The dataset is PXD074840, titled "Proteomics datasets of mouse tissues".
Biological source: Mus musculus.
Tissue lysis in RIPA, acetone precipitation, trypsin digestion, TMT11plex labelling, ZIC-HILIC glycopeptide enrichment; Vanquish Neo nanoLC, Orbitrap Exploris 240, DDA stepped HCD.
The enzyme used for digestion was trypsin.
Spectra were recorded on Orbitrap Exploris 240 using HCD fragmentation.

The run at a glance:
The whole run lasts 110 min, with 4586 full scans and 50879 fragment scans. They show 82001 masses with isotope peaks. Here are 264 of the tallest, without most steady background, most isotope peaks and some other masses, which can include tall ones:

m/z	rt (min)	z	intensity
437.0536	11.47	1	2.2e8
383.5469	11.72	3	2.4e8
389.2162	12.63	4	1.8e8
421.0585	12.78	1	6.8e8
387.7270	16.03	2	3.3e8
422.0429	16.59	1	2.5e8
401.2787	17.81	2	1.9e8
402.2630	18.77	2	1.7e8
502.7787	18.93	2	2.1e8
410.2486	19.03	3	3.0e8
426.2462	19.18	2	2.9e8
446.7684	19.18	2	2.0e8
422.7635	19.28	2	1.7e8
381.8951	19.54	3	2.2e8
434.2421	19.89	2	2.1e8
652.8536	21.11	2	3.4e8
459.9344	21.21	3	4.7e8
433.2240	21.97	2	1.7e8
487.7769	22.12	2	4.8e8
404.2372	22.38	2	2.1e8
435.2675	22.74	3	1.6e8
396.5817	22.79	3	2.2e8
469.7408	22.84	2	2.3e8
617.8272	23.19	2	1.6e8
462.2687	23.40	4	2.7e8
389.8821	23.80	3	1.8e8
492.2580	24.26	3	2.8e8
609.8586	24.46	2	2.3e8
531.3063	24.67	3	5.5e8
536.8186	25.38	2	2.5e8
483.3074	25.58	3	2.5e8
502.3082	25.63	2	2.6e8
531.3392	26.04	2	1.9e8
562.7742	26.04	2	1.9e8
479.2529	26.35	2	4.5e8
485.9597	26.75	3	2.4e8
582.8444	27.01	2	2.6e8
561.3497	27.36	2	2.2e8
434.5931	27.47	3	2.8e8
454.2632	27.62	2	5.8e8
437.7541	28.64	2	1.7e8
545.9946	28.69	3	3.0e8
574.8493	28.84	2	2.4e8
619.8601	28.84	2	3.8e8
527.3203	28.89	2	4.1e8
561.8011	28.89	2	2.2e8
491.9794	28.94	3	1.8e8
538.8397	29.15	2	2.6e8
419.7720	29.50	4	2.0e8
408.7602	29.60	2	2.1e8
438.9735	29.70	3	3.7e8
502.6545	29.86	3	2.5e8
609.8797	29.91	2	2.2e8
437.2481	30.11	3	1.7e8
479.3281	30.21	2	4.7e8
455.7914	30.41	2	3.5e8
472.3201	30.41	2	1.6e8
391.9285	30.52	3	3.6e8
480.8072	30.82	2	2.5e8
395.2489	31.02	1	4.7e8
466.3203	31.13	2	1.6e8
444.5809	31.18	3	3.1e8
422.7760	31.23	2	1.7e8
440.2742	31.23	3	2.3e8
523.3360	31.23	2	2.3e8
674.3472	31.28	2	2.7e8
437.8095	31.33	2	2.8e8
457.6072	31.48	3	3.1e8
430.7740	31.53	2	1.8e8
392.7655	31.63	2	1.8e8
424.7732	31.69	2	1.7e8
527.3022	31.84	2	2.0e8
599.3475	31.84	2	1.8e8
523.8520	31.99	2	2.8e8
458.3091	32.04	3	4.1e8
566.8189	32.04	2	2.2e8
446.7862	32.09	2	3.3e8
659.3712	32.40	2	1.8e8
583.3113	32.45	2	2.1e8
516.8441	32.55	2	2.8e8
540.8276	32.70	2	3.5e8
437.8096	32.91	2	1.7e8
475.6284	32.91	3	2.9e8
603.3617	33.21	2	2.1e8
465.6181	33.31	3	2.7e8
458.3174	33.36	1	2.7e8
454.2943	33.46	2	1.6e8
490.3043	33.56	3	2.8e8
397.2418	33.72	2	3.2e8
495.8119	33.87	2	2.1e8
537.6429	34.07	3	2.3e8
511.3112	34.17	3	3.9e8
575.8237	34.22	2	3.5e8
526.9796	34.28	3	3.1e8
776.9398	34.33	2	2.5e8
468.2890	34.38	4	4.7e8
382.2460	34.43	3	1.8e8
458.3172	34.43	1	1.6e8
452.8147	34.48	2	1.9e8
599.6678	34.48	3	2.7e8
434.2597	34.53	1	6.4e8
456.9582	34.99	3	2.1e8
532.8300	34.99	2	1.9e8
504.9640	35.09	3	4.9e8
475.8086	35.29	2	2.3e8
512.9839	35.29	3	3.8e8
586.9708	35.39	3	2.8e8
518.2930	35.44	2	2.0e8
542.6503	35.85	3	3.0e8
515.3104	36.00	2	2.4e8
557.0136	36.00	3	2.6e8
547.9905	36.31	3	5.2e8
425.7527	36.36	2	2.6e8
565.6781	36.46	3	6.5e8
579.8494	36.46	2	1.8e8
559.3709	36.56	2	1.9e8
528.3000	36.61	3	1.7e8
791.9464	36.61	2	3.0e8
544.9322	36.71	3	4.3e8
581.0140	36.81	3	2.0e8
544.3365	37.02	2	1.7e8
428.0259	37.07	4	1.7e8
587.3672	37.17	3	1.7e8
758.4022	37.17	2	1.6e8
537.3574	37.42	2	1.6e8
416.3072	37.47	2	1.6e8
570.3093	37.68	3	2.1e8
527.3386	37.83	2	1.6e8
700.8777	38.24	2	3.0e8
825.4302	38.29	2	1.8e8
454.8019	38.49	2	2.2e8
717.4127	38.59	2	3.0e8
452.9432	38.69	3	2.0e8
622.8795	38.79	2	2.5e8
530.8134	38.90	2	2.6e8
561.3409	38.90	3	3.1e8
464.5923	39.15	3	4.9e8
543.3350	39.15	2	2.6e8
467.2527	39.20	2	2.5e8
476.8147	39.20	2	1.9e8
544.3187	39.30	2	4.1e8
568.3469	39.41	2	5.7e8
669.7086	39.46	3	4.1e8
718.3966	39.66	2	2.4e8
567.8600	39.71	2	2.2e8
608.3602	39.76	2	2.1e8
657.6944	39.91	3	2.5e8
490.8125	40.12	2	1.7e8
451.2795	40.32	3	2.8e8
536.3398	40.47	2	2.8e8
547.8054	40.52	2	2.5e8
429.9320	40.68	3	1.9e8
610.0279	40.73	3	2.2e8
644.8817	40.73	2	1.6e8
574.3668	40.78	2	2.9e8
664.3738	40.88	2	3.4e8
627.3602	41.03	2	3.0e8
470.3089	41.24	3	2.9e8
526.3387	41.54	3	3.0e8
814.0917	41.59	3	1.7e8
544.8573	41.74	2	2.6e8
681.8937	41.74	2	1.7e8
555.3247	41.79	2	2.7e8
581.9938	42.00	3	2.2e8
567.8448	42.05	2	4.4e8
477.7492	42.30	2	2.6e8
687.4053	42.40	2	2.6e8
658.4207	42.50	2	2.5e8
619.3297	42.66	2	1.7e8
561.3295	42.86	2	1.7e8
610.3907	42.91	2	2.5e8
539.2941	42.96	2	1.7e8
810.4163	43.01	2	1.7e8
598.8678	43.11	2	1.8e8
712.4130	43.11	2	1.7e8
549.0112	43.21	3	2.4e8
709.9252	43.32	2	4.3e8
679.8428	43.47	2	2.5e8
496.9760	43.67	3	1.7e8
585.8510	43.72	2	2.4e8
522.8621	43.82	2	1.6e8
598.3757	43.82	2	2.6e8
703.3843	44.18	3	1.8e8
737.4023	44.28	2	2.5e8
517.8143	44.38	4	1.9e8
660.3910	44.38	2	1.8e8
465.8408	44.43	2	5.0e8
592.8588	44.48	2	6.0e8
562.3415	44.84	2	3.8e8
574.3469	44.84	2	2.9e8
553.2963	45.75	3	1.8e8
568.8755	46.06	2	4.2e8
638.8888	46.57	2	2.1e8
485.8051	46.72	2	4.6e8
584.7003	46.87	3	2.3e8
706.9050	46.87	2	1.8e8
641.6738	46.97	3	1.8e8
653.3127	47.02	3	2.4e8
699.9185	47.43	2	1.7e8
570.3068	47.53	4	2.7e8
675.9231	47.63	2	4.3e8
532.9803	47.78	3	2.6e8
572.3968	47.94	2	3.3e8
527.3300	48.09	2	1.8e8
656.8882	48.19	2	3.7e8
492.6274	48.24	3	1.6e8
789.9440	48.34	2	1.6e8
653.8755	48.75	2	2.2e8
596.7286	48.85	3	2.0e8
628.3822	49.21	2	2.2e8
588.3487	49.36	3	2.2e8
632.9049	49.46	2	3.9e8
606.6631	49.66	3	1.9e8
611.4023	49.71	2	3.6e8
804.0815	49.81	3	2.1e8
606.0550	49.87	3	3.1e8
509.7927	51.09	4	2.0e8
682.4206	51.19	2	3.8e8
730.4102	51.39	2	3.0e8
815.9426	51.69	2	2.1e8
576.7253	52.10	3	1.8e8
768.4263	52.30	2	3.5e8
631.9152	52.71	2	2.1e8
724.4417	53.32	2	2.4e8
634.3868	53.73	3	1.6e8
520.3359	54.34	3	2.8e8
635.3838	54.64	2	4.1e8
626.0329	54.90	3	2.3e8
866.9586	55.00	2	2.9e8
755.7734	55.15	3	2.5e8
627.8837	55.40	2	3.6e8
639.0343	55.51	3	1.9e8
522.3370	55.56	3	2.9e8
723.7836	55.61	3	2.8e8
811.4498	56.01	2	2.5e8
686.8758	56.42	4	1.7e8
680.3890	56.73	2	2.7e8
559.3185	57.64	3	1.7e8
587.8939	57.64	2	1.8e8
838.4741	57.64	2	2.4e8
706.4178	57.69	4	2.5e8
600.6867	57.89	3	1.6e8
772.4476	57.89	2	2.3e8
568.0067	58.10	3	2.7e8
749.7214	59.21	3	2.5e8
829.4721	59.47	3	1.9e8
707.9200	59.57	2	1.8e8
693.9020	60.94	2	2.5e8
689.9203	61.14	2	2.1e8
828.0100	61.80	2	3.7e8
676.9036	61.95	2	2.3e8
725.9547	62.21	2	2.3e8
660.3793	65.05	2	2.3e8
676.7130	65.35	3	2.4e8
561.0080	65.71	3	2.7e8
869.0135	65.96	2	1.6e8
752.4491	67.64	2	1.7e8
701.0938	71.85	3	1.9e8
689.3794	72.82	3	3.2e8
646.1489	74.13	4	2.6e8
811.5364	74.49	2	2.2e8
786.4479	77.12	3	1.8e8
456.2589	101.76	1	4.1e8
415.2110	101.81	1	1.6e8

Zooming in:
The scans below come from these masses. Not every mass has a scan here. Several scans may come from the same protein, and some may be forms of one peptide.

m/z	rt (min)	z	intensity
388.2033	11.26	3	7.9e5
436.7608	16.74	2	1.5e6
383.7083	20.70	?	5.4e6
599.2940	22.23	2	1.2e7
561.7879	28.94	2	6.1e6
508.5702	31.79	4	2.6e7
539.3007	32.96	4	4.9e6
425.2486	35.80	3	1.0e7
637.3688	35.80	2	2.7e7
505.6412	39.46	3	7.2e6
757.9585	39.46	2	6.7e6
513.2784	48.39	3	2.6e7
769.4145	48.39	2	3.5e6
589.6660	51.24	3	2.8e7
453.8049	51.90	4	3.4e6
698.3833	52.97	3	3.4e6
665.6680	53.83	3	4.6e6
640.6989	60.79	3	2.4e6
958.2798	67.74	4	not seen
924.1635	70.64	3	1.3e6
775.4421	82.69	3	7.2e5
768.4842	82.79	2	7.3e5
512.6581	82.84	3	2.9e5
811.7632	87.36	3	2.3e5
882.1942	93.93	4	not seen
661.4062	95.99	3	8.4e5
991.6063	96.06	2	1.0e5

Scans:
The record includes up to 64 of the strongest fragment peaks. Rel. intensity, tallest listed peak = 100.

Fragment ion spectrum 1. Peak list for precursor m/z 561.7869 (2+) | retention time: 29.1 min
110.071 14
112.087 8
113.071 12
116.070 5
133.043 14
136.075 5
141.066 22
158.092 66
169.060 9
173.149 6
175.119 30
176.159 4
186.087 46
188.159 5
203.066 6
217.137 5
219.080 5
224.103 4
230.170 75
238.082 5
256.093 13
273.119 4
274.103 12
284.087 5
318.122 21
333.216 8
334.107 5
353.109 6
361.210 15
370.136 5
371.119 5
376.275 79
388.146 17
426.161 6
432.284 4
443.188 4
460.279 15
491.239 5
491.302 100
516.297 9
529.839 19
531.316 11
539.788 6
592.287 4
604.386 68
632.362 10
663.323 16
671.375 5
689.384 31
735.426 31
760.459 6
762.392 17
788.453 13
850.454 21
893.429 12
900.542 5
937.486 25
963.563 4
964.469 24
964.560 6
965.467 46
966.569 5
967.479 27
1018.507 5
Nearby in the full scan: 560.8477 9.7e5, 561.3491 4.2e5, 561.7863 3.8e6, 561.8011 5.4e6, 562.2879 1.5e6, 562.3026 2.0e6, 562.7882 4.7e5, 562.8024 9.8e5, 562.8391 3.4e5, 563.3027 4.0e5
Peptide call: NASDMIDK(tmt) (prob. 99%)
Peak identities:
158.092,a2
169.060,b2-NH3
186.087,b2
203.066,int SD
230.170,cleaved tag
256.093,b3-NH3
273.119,b3
274.103,int ASD
334.107,int SDM
370.136,b4-H2O
371.119,b4-NH3
376.275,y1
388.146,b4
491.302,y2
604.386,y3
735.426,y4
850.454,y5
937.486,y6

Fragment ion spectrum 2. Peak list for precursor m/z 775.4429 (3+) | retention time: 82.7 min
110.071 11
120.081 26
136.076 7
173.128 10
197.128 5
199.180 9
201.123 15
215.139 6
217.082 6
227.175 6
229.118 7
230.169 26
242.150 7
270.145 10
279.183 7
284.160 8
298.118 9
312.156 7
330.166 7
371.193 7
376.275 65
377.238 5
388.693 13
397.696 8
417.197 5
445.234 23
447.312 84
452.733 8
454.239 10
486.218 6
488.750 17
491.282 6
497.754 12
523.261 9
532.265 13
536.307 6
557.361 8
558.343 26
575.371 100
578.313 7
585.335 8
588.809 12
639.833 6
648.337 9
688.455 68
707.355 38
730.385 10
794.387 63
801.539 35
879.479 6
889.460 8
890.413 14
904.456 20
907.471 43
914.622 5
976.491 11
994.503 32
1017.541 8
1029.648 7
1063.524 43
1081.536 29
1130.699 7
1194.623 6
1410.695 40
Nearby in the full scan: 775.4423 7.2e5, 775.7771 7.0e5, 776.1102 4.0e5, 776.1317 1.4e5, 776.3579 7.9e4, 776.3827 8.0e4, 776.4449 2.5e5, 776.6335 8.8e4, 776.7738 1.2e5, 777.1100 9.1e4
Peptide call: (tmt)-FNSESLSSLTDILIQAK(tmt) (prob. 99%)
Peak identities:
120.081,imm(F)
173.128,int SL-CO
197.128,int LT-H2O
199.180,int IL-CO
201.123,int SL
215.139,int LT
217.082,int SE
227.175,int IL
229.118,int DI
230.169,cleaved tag
242.150,int IQ
312.156,int ESL-H2O
330.166,int ESL
376.275,y1
377.238,b1
417.197,int SESL
447.312,y2
491.282,b2
557.361,y3-H2O
558.343,y3-NH3
575.371,y3
578.313,b3
688.455,y4
707.355,b4
794.387,b5
801.539,y5
879.479,a6
889.460,b6-H2O
907.471,b6
914.622,y6
976.491,b7-H2O
994.503,b7
1029.648,y7
1063.524,b8-H2O
1081.536,b8
1130.699,y8
1194.623,b9
1410.695,b11

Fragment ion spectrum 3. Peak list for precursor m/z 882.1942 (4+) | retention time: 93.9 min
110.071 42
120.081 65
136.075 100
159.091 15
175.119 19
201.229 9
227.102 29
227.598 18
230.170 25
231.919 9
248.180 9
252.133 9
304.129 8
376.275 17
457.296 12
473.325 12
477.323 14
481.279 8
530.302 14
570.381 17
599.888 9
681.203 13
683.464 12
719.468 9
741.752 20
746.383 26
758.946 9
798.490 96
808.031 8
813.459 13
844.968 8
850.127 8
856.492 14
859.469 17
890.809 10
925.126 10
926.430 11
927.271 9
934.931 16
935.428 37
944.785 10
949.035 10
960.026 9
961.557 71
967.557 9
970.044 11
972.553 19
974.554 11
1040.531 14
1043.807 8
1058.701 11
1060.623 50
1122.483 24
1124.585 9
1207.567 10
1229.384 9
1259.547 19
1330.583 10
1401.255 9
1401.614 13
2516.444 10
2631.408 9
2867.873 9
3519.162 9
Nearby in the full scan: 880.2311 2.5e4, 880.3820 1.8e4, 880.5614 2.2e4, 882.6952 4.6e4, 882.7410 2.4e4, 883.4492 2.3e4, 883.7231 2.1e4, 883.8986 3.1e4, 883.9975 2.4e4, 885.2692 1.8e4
Peptide call: (tmt)-VQLLDYVISSFYPEIQAAHTC(cam)DTDNIQR (prob. 99%)
Peak identities:
110.071,imm(H)
120.081,imm(F)
136.075,imm(Y)
175.119,y1
227.102,int PE
230.170,cleaved tag
457.296,b2
530.302,y4
570.381,b3
683.464,b4
746.383,y6
798.490,b5
934.931,y16^2
961.557,b6
1060.623,b7
1122.483,y9
1259.547,y10
1330.583,y11
1401.614,y12

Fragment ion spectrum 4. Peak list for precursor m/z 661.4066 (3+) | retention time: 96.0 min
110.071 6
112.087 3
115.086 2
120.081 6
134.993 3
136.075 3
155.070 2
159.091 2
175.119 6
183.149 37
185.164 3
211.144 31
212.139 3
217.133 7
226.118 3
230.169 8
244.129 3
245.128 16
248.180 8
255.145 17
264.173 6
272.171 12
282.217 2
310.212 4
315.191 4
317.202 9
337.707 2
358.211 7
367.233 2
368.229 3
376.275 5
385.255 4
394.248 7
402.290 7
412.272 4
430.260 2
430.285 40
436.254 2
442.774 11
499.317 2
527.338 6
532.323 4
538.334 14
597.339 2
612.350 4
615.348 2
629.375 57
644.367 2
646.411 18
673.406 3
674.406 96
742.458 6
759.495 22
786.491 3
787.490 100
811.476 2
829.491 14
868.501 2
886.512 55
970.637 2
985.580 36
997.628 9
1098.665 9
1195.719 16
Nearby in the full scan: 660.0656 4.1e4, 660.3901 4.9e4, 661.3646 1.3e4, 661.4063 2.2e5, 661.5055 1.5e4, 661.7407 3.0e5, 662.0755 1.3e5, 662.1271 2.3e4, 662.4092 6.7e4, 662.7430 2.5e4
Peptide call: (tmt)-SLPFLPLVGSLPFLPR (prob. 99%)
Peak identities:
112.087,imm(R-NH3)
120.081,imm(F)
175.119,y1
183.149,int LP-CO
211.144,int LP
217.133,int PF-CO
226.118,int VGS-H2O
230.169,cleaved tag
244.129,int VGS
245.128,int PF
255.145,y2-NH3
272.171,y2
310.212,int PLV
315.191,y5^2
317.202,b1
358.211,int LPF
367.233,int PLVG
368.229,y3-NH3
385.255,y3
402.290,a2
412.272,b2-H2O
430.285,b2
527.338,b3
532.323,y4
612.350,y5-NH3
629.375,y5
646.411,a4
674.406,b4
742.458,y6
759.495,a5
787.490,b5
811.476,y7-H2O
829.491,y7
868.501,y8-H2O
886.512,y8
985.580,y9
997.628,b7
1098.665,y10
1195.719,y11

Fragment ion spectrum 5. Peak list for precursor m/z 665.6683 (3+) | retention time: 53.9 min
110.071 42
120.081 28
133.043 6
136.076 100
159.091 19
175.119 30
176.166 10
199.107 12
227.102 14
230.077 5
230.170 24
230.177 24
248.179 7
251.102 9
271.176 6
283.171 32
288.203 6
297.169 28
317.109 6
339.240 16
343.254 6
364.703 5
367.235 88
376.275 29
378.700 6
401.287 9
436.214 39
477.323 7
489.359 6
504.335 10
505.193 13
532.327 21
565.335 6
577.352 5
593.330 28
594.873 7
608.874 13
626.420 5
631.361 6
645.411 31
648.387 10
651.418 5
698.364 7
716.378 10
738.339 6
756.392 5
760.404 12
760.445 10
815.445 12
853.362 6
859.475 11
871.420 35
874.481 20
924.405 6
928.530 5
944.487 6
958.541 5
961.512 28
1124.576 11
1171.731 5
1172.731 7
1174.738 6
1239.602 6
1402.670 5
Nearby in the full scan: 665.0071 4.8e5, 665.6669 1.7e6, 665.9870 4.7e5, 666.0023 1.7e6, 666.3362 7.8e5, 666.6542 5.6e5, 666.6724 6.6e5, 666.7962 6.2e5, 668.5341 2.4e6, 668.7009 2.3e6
Peptide call: (tmt)-HPEYDYSNDLMLLR (prob. 99%)
Peak identities:
110.071,imm(H)
136.076,imm(Y)
175.119,y1
199.107,int PE-CO
227.102,int PE
230.077,int ND
230.170,cleaved tag
251.102,int YS
271.176,y2-NH3
288.203,y2
297.169,b3^2
317.109,int SND
339.240,a1
367.235,b1
378.700,b4^2
401.287,y3
436.214,b5^2
505.193,int PEYD
532.327,y4
565.335,a3
593.330,b3
645.411,y5
756.392,b4
760.445,y6
871.420,b5
874.481,y7
944.487,y8-NH3
961.512,y8
1124.576,y9
1239.602,y10
1402.670,y11

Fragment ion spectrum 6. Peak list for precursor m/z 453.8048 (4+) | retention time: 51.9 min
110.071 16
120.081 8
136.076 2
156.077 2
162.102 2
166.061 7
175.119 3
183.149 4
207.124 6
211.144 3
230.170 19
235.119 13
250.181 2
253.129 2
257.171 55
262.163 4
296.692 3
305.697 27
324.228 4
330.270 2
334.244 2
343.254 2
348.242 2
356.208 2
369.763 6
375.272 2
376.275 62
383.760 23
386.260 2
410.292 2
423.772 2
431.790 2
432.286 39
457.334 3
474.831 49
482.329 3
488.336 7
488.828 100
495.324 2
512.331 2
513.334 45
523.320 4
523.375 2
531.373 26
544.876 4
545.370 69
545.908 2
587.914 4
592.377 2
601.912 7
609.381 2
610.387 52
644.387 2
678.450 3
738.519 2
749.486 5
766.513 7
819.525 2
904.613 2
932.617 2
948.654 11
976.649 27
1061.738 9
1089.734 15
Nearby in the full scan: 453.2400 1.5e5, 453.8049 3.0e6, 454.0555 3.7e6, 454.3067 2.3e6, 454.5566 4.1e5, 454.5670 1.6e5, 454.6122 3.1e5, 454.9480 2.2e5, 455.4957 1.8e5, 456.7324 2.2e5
Peptide call: (tmt)-IRPVAPLLIPHK(tmt) (prob. 99%)
Peak identities:
110.071,imm(H)
183.149,int PL-CO
207.124,int PH-CO
211.144,int PL
230.170,cleaved tag
235.119,int PH
250.181,b2^2
257.171,y2^2
305.697,y3^2
324.228,int PLL
343.254,b1
348.242,b4^2
376.275,y1
383.760,b5^2
423.772,b6-NH3^2
432.286,b6^2
482.329,b2-NH3
488.828,b7^2
495.324,y2-H2O
513.334,y2
545.370,b8^2
592.377,y3-H2O
601.912,b9^2
610.387,y3
678.450,b4-NH3
738.519,a5
749.486,b5-NH3
766.513,b5
819.525,y5-NH3
932.617,y6-NH3
948.654,a7
976.649,b7
1061.738,a8
1089.734,b8

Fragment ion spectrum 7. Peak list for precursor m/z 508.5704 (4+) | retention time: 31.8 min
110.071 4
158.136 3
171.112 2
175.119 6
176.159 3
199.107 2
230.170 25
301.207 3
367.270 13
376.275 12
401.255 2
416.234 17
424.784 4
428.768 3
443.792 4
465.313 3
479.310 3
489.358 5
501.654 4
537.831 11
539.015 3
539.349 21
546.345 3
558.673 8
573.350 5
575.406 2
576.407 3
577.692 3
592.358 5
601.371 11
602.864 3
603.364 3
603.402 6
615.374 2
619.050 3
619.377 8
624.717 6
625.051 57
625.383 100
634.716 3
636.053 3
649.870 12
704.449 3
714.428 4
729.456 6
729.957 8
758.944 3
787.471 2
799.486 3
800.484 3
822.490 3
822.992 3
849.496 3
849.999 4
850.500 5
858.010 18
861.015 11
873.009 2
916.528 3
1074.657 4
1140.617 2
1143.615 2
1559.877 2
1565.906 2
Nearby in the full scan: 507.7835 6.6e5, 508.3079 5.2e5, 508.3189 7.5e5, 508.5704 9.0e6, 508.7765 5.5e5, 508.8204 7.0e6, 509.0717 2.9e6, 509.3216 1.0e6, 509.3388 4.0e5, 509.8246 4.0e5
Peptide call: (tmt)-ADIK(tmt)APEDK(tmt)K(tmt) (prob. 99%)
Peak identities:
230.170,cleaved tag
301.207,b1
367.270,y2^2
376.275,y1
416.234,b2
424.784,y3^2
443.792,b4^2
479.310,b5^2
501.654,y7^3
537.831,y5^2
539.349,y8^3
573.350,y6^2
577.692,y9^3
592.358,b7^2
649.870,b8^2
1074.657,y5

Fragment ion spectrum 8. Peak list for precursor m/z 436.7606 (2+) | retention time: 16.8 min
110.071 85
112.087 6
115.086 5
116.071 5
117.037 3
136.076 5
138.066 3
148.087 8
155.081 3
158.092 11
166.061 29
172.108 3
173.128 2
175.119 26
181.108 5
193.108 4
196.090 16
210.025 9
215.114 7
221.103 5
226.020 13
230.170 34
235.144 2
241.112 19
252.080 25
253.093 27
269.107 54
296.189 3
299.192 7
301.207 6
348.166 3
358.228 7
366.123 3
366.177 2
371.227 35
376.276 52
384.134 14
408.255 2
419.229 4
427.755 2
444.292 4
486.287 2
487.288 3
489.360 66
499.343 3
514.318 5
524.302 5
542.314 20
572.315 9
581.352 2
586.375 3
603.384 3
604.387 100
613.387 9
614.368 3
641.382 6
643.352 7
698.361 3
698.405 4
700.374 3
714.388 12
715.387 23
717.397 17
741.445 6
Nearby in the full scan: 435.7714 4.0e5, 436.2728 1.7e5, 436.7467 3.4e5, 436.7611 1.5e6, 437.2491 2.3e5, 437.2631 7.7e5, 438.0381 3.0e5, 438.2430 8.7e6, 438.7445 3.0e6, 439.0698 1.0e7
Peptide call: (tmt)-AGPSVGR (prob. 90%)
Peak identities:
112.087,imm(R-NH3)
158.092,y1-NH3
175.119,y1
215.114,y2-NH3
230.170,cleaved tag
301.207,b1
358.228,b2
427.755,precursor-H2O^2
514.318,a4
524.302,b4-H2O
542.314,b4
572.315,y6
613.387,a5
641.382,b5
698.405,b6

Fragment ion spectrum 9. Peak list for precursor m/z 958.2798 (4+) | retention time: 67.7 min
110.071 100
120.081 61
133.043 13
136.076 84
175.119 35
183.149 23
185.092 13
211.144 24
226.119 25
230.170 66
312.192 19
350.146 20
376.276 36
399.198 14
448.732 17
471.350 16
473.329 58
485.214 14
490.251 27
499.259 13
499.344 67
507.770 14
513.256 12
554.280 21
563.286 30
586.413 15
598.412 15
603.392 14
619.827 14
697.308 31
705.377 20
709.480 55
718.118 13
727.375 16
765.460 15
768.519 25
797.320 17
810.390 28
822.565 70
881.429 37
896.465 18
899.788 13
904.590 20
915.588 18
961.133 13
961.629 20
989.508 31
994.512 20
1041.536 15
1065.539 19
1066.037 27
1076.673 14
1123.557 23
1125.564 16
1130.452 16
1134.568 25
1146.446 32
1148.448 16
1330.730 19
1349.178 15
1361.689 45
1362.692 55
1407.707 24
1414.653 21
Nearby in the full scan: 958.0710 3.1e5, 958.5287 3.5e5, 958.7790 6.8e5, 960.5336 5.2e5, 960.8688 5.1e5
Peptide call: (tmt)-LGVPLLPLTPAVYHGATEK(tmt)PTEQPVEESGWR (prob. 60%)
Peak identities:
110.071,imm(H)
136.076,imm(Y)
175.119,y1
230.170,cleaved tag
312.192,int PLT
471.350,a3
499.344,b3
709.480,b5
822.565,b6
899.788,y22^3
1065.539,y17^2
1066.037,y17^2 isotope
1349.178,y22^2
1414.653,y12

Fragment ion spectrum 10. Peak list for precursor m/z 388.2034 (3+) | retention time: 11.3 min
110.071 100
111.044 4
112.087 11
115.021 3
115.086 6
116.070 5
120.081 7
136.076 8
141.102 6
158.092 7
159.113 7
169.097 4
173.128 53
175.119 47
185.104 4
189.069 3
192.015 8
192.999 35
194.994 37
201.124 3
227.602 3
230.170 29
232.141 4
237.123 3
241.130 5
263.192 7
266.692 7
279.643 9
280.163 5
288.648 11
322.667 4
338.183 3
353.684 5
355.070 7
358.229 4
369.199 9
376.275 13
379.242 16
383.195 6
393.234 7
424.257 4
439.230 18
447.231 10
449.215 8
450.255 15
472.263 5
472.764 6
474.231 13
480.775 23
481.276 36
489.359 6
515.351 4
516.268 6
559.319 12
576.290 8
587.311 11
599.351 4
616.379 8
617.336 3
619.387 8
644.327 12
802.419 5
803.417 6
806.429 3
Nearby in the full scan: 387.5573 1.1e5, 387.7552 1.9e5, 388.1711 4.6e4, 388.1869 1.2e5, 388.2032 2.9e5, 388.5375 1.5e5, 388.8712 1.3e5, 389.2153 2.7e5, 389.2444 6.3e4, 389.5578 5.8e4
Peptide call: (tmt)-YGHHTYR (prob. 99%)
Peak identities:
110.071,imm(H)
112.087,imm(R-NH3)
136.076,imm(Y)
158.092,y1-NH3
175.119,y1
230.170,cleaved tag
279.643,y4-H2O^2
288.648,y4^2
338.183,y2
353.684,b4-H2O^2
393.234,b1
439.230,y3
450.255,b2
559.319,a3
576.290,y4
587.311,b3

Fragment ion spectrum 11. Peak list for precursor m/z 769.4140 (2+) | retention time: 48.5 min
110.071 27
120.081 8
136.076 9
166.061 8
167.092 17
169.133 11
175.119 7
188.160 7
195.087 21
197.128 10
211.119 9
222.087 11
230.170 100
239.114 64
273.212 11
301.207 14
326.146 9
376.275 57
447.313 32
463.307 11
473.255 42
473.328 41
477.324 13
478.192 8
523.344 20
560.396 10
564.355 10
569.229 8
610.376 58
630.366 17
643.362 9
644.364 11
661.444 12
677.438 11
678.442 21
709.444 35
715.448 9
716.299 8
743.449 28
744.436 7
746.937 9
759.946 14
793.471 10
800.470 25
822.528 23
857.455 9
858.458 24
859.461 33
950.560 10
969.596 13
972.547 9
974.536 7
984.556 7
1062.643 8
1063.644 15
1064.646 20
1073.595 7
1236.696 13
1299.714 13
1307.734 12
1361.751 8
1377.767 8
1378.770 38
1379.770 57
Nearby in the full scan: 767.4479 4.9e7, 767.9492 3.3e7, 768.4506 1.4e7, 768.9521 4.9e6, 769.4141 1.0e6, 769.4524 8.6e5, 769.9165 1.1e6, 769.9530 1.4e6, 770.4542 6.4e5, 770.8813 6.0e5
Peptide call: THSDQFLVSFK(tmt) (prob. 99%)
Peak identities:
110.071,imm(H)
120.081,imm(F)
211.119,a2
230.170,cleaved tag
239.114,b2
326.146,b3
376.275,y1
478.192,int SDQF
523.344,y2
569.229,b5
610.376,y3
709.444,y4
716.299,b6
822.528,y5
969.596,y6
1299.714,y9

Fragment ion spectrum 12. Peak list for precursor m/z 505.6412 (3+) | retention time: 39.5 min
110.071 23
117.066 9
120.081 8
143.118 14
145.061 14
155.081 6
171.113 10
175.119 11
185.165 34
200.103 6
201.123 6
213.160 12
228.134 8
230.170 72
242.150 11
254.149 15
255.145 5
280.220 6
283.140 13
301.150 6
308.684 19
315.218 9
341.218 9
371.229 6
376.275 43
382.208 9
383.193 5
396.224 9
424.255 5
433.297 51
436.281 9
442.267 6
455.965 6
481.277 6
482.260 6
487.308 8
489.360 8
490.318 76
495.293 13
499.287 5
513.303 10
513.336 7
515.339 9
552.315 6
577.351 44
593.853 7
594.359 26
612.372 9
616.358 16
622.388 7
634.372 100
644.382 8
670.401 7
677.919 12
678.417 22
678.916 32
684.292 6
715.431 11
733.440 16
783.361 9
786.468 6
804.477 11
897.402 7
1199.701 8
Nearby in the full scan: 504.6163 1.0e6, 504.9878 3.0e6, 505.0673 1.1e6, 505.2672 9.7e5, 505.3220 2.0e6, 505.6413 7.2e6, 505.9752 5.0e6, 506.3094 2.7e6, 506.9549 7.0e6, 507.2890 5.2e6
Peptide call: VLQATVVAVGSGGK(tmt) (prob. 98%)
Peak identities:
117.066,int GS-CO
143.118,int VA-CO
145.061,int GS
171.113,int VA
185.165,a2
200.103,int QA
201.123,int TV
213.160,b2
228.134,int AVG
230.170,cleaved tag
242.150,int LQ
283.140,int QAT-H2O
301.150,int QAT
308.684,y5-H2O^2
341.218,b3
371.229,int ATVV
376.275,y1
433.297,y2
490.318,y3
495.293,b5-H2O
513.303,b5
577.351,y4
594.359,b6-H2O
612.372,b6
616.358,y5-H2O
634.372,y5
715.431,y6-H2O
733.440,y6
786.468,y7-H2O
804.477,y7

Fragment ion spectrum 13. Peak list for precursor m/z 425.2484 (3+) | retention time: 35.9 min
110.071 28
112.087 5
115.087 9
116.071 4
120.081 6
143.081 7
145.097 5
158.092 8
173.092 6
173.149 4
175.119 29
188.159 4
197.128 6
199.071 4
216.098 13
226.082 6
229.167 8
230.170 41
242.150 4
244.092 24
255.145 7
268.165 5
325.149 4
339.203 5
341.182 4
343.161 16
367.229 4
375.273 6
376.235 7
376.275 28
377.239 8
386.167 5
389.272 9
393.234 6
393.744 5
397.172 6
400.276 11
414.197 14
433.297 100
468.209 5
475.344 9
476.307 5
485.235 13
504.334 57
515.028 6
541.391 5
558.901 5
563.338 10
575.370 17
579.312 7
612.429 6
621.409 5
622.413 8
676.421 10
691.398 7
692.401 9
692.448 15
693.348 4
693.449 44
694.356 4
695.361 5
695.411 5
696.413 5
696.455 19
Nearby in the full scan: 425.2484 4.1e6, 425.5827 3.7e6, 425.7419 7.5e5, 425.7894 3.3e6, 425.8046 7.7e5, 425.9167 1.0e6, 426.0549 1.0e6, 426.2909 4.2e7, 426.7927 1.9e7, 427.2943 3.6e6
Peptide call: NEVAALTAAGK(tmt) (prob. 99%)
Peak identities:
115.087,int AA-CO
143.081,int AA
145.097,int TA-CO
173.092,int TA
216.098,a2
226.082,b2-H2O
230.170,cleaved tag
242.150,int VAA
244.092,b2
325.149,b3-H2O
343.161,b3
376.275,y1
397.172,b4-NH3
414.197,b4
433.297,y2
468.209,b5-NH3
485.235,b5
504.334,y3
575.370,y4
676.421,y5

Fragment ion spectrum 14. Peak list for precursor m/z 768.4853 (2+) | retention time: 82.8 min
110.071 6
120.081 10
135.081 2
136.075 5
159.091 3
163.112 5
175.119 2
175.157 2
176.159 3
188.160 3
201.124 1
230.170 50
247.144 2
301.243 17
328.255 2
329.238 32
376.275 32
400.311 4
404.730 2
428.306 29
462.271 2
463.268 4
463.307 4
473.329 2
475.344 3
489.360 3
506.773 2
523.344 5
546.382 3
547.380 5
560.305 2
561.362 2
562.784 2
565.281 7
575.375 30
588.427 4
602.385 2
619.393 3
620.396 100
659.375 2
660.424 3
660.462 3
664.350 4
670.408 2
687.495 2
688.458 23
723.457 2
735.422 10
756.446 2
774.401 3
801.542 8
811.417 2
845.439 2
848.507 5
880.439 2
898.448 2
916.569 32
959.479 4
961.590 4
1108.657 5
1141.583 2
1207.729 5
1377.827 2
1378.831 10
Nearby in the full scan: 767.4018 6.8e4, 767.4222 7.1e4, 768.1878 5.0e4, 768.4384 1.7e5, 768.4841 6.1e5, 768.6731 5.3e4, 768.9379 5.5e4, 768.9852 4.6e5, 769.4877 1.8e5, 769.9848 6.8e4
Peptide call: (tmt)-VVFLIDPFK(tmt) (prob. 99%)
Peak identities:
120.081,imm(F)
230.170,cleaved tag
247.144,int VF
301.243,a1
329.238,b1
376.275,y1
400.311,a2
428.306,b2
523.344,y2
547.380,a3
575.375,b3
602.385,y3-H2O
620.396,y3
660.462,a4
688.458,b4
735.422,y4
801.542,b5
848.507,y5
916.569,b6
961.590,y6
1108.657,y7
1207.729,y8

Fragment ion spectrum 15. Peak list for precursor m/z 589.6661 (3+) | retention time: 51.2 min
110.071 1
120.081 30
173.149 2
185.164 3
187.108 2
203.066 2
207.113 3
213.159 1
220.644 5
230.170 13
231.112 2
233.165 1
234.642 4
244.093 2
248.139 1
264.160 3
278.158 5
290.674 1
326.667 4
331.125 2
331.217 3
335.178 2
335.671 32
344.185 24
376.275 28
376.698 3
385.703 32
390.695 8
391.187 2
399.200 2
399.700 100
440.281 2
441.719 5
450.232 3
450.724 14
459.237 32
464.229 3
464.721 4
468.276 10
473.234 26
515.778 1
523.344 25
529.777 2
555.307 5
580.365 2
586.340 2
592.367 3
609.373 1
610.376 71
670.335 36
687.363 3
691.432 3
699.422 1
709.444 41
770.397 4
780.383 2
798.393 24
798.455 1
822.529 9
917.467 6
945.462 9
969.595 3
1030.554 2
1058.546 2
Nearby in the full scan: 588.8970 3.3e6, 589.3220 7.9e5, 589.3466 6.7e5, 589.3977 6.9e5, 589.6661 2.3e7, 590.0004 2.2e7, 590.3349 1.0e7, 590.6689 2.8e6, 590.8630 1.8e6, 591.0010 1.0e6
Relative to scan 11, the neutral mass is about 229.16 Da heavier. Recurring here: that scan's y1, y2, y3, y4, y5 and y6. Shifted by that mass: scan 11's b2 to 468.276, b3 to 555.307, b5 to 798.393, b6 to 945.462.
Peptide call: (tmt)-THSDQFLVSFK(tmt) (prob. 99%)
Peak identities:
110.071,imm(H)
120.081,imm(F)
185.164,int LV-CO
187.108,int VS
203.066,int SD
213.159,int LV
230.170,cleaved tag
234.642,b2^2
244.093,int DQ
278.158,b3^2
326.667,b4-H2O^2
331.125,int SDQ
331.217,b1
335.671,b4^2
376.275,y1
390.695,b5-H2O^2
391.187,b5-NH3^2
399.700,b5^2
440.281,a2
464.229,b6-H2O^2
464.721,b6-NH3^2
468.276,b2
473.234,b6^2
523.344,y2
529.777,b7^2
555.307,b3
592.367,y3-H2O
610.376,y3
670.335,b4
691.432,y4-H2O
709.444,y4
770.397,a5
780.383,b5-H2O
798.393,b5
822.529,y5
917.467,a6
945.462,b6
969.595,y6
1030.554,a7
1058.546,b7

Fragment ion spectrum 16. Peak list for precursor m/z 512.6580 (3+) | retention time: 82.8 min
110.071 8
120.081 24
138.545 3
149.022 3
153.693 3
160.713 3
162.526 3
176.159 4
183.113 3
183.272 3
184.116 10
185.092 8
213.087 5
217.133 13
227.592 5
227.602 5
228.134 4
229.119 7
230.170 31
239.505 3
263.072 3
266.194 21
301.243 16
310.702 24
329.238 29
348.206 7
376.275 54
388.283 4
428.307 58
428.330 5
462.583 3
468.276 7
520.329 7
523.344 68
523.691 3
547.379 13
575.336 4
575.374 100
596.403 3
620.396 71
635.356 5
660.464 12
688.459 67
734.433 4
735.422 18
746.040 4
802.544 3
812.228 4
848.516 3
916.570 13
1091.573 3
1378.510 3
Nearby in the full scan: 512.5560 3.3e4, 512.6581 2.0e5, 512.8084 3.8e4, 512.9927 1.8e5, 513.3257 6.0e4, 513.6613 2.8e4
The same neutral mass as scan 14, at another charge and at about the same time. Recurring here: scan 14's b2, b3, b4, b6, y1, y2, y3 and y4.
Peptide call: (tmt)-VVFLIDPFK(tmt) (prob. 99%)
Peak identities:
120.081,imm(F)
185.092,int DP-CO
213.087,int DP
229.119,int ID
230.170,cleaved tag
301.243,a1
310.702,y3^2
329.238,b1
376.275,y1
428.307,b2
523.344,y2
547.379,a3
575.374,b3
620.396,y3
660.464,a4
688.459,b4
735.422,y4
916.570,b6

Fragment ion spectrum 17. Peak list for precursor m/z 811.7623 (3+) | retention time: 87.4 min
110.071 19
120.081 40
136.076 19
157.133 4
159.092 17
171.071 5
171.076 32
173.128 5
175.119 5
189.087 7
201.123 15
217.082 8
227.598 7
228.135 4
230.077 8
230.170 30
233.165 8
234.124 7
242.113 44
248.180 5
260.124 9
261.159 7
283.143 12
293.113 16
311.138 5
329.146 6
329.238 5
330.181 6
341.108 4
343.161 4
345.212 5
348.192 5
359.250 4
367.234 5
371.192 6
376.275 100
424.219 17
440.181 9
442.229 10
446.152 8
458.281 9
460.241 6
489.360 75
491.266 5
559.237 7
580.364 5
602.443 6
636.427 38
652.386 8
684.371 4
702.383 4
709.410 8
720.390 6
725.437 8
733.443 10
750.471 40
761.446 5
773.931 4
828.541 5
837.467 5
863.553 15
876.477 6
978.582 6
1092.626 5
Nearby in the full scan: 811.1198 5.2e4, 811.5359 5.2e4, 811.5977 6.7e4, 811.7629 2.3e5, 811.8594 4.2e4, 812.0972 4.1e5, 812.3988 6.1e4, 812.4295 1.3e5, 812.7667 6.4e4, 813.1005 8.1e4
Peptide call: not identified

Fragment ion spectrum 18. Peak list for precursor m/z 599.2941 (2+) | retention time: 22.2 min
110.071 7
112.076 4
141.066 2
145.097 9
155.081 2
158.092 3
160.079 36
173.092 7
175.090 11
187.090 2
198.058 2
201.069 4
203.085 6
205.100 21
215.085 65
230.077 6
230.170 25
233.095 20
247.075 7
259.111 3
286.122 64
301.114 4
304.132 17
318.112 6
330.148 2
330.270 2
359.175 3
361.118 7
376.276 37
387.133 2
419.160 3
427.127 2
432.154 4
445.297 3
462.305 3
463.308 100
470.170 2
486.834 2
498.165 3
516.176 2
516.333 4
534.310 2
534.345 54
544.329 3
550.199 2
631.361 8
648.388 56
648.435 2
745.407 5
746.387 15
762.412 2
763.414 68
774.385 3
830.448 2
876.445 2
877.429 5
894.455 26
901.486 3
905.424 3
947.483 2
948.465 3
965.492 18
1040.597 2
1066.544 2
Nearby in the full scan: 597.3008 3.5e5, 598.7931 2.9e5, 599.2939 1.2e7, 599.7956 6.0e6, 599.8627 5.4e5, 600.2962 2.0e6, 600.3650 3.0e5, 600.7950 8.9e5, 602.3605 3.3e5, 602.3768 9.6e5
Peptide call: MTAMDNASK(tmt) (prob. 99%)
Peak identities:
145.097,int TA-CO
155.081,int TA-H2O
173.092,int TA
175.090,int AM-CO
203.085,int AM
205.100,a2
215.085,b2-H2O
230.077,int DN
230.170,cleaved tag
233.095,b2
247.075,int MD
286.122,b3-H2O
301.114,int DNA
304.132,b3
318.112,int AMD
361.118,int MDN
376.276,y1
419.160,int TAMD
432.154,int AMDN
445.297,y2-H2O
463.308,y2
516.333,y3-H2O
534.345,y3
550.199,b5
631.361,y4-NH3
648.388,y4
745.407,y5-H2O
746.387,y5-NH3
763.414,y5
876.445,y6-H2O
877.429,y6-NH3
894.455,y6
947.483,y7-H2O
948.465,y7-NH3
965.492,y7
1066.544,y8

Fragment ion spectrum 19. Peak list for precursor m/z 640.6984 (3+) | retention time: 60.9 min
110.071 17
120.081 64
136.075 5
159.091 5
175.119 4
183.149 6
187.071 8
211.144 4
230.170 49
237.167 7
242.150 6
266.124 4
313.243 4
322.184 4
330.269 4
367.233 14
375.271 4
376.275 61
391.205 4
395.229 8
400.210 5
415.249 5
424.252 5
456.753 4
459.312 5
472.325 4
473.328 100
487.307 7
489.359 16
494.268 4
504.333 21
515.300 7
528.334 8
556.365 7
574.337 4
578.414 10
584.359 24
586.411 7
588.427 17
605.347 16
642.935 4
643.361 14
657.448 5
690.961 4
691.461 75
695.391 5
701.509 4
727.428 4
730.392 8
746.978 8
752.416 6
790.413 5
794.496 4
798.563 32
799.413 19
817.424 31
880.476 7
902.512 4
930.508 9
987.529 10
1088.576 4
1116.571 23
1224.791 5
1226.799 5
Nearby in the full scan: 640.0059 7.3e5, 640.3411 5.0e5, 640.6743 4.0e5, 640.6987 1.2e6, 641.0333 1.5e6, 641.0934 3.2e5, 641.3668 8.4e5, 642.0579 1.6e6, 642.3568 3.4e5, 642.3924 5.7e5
Peptide call: (tmt)-ANIDSSIGEFAIPK(tmt) (prob. 99%)
Peak identities:
120.081,imm(F)
183.149,int IP-CO
187.071,int GE
211.144,int IP
230.170,cleaved tag
237.167,y2^2
376.275,y1
415.249,b2
473.328,y2
528.334,b3
586.411,y3
643.361,b4
657.448,y4
730.392,b5
799.413,b6-H2O
817.424,b6
902.512,a7
930.508,b7
987.529,b8
1088.576,a9
1116.571,b9

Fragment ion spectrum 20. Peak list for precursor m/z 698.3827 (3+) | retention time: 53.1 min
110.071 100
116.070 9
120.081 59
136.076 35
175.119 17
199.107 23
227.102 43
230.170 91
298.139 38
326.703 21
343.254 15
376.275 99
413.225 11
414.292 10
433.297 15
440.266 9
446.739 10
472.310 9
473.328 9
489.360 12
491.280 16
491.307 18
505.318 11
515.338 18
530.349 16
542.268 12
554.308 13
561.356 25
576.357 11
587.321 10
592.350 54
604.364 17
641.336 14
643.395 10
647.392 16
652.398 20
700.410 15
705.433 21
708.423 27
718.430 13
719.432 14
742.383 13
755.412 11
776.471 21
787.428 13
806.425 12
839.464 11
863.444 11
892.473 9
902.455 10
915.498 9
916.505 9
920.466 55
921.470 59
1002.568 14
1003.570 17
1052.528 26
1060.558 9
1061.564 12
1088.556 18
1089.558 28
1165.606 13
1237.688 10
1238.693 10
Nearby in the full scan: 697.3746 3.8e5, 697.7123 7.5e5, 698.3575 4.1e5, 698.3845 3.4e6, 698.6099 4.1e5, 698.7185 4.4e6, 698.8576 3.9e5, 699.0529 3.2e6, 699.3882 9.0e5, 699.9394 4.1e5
Peptide call: (tmt)-AITHLNNNFMFGQK(tmt) (prob. 98%)
Peak identities:
110.071,imm(H)
120.081,imm(F)
230.170,cleaved tag
326.703,b4^2
376.275,y1
414.292,b2
440.266,b6^2
515.338,b3
554.308,b8^2
561.356,y3
652.398,b4
708.423,y4
839.464,y5
Probably co-isolated: (tmt)-LAGATYMDIHQAGGGINFTVEHTR, charge 4, m/z 697.86; its peaks: y1 175.119, y3 413.225, y4 542.268, y5 641.336, b5 643.395, y6 742.383, b8 1052.528, b9 1165.606

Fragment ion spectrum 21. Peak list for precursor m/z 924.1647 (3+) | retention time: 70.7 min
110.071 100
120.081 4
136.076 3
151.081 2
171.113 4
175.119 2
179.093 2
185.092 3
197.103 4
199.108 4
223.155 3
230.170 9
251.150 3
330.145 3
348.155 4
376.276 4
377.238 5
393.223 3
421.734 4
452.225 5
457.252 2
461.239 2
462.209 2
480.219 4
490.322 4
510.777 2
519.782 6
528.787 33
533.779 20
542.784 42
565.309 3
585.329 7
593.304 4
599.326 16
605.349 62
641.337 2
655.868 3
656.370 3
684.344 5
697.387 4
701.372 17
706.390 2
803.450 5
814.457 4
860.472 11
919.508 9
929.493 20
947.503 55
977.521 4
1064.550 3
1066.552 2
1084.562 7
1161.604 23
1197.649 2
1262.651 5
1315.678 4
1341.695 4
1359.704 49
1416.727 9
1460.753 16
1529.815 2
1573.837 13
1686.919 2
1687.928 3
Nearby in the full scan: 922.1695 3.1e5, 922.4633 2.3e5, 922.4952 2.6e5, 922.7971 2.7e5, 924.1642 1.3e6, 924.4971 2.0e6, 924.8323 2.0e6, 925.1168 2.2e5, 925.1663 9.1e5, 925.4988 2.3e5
Peptide call: (tmt)-FLDPTGSHLITPTPSYLPFGAGPR (prob. 99%)
Peak identities:
110.071,imm(H)
120.081,imm(F)
136.076,imm(Y)
171.113,int PT-CO
175.119,y1
185.092,int PS
199.108,int PT
223.155,int HL-CO
230.170,cleaved tag
251.150,int HL
330.145,int PSY-H2O
348.155,int PSY
377.238,b1
457.252,y5
461.239,int PSYL
480.219,int PTGSH
490.322,b2
533.779,b8-H2O^2
542.784,b8^2
593.304,int PTGSHL
599.326,b9^2
605.349,b3
655.868,b10^2
656.370,b10^2 isotope
684.344,y7-NH3
697.387,b11-H2O^2
701.372,y7
706.390,b11^2
803.450,b5
814.457,y8
860.472,b6
919.508,a7
929.493,b7-H2O
947.503,b7
977.521,y9
1064.550,y10
1066.552,b8-H2O
1084.562,b8
1161.604,y11
1197.649,b9
1262.651,y12
1341.695,y13-H2O
1359.704,y13
1460.753,y14
1573.837,y15
1686.919,y16
1687.928,y16 isotope

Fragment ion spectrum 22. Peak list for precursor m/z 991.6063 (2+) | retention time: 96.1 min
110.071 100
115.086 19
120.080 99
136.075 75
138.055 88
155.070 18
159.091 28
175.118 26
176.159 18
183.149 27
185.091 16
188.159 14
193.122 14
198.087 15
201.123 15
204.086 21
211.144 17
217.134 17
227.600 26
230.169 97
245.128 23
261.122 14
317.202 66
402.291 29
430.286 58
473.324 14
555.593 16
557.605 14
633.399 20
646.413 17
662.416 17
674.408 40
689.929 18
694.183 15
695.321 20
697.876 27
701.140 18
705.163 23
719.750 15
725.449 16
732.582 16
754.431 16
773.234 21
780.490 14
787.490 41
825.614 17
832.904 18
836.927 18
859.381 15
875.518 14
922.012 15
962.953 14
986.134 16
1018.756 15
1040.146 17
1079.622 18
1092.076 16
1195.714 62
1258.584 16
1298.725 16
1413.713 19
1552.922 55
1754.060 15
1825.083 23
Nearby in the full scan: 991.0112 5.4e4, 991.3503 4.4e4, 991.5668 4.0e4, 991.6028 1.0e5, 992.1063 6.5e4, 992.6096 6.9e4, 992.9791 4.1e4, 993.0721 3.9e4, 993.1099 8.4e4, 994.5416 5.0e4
The same neutral mass as scan 4, at another charge and at about the same time. Recurring here: scan 4's b1, b2, b4, b5, y1 and y11.
Peptide call: (tmt)-SLPFLPLVGSLPFLPR (prob. 90%)
Peak identities:
120.080,imm(F)
175.118,y1
230.169,cleaved tag
317.202,b1
402.291,a2
430.286,b2
646.413,a4
674.408,b4
787.490,b5
1195.714,y11
1552.922,y14

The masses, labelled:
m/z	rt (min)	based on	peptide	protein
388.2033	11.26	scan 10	(tmt)-YGHHTYR	Acsf3
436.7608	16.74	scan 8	(tmt)-AGPSVGR	Selenoo
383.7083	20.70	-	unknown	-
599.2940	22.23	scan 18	MTAMDNASK(tmt)	Atp5f1c
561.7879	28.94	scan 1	NASDMIDK(tmt)	Atp5f1c
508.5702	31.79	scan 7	(tmt)-ADIK(tmt)APEDK(tmt)K(tmt)	Atp5f1c
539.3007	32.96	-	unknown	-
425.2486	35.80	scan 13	NEVAALTAAGK(tmt)	Atp5f1c
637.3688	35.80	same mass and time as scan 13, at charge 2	NEVAALTAAGK(tmt)	Atp5f1c
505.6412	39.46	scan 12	VLQATVVAVGSGGK(tmt)	Hspe1
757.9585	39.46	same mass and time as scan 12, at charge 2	VLQATVVAVGSGGK(tmt)	Hspe1
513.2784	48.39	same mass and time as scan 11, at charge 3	THSDQFLVSFK(tmt)	Atp5f1c
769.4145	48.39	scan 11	THSDQFLVSFK(tmt)	Atp5f1c
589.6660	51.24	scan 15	(tmt)-THSDQFLVSFK(tmt)	Atp5f1c
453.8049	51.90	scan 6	(tmt)-IRPVAPLLIPHK(tmt)	Cyp17a1
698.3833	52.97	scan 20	(tmt)-AITHLNNNFMFGQK(tmt)	Hnrnpl
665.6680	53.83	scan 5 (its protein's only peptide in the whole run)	(tmt)-HPEYDYSNDLMLLR	Klk1b9 (rests on one peptide)
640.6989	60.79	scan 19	(tmt)-ANIDSSIGEFAIPK(tmt)	Cyp17a1
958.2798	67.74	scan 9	(tmt)-LGVPLLPLTPAVYHGATEK(tmt)PTEQPVEESGWR (uncertain)	Acsf3, if the peptide is right
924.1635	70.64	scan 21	(tmt)-FLDPTGSHLITPTPSYLPFGAGPR	Cyp17a1
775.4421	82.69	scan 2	(tmt)-FNSESLSSLTDILIQAK(tmt)	Cyp17a1
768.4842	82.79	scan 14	(tmt)-VVFLIDPFK(tmt)	Cyp17a1
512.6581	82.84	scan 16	(tmt)-VVFLIDPFK(tmt)	Cyp17a1
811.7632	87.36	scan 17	unknown	-
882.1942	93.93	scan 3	(tmt)-VQLLDYVISSFYPEIQAAHTC(cam)DTDNIQR	Selenoo
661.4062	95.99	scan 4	(tmt)-SLPFLPLVGSLPFLPR	Cyp17a1
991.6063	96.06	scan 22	(tmt)-SLPFLPLVGSLPFLPR	Cyp17a1

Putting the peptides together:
- Scans 1, 7, 11, 13, 15 and 18: 5 peptides of ATP synthase F(1) complex subunit gamma, mitochondrial (Atp5f1c, Q91VR2). These scans cover residues 80-89, 116-126, 144-154 and 254-270 of its 298 residues.
- Scans 2, 4, 6, 14, 16, 19, 21 and 22: 6 peptides of Steroid 17-alpha-hydroxylase/17,20 lyase (Cyp17a1, P27786). These scans cover residues 30-45, 253-269, 362-387, 416-439 and 481-489 of its 507 residues.
- Scans 3 and 8: 2 peptides of Protein adenylyltransferase SelO, mitochondrial (Selenoo, Q9DBC0). These scans cover residues 271-277 and 282-309 of its 667 residues.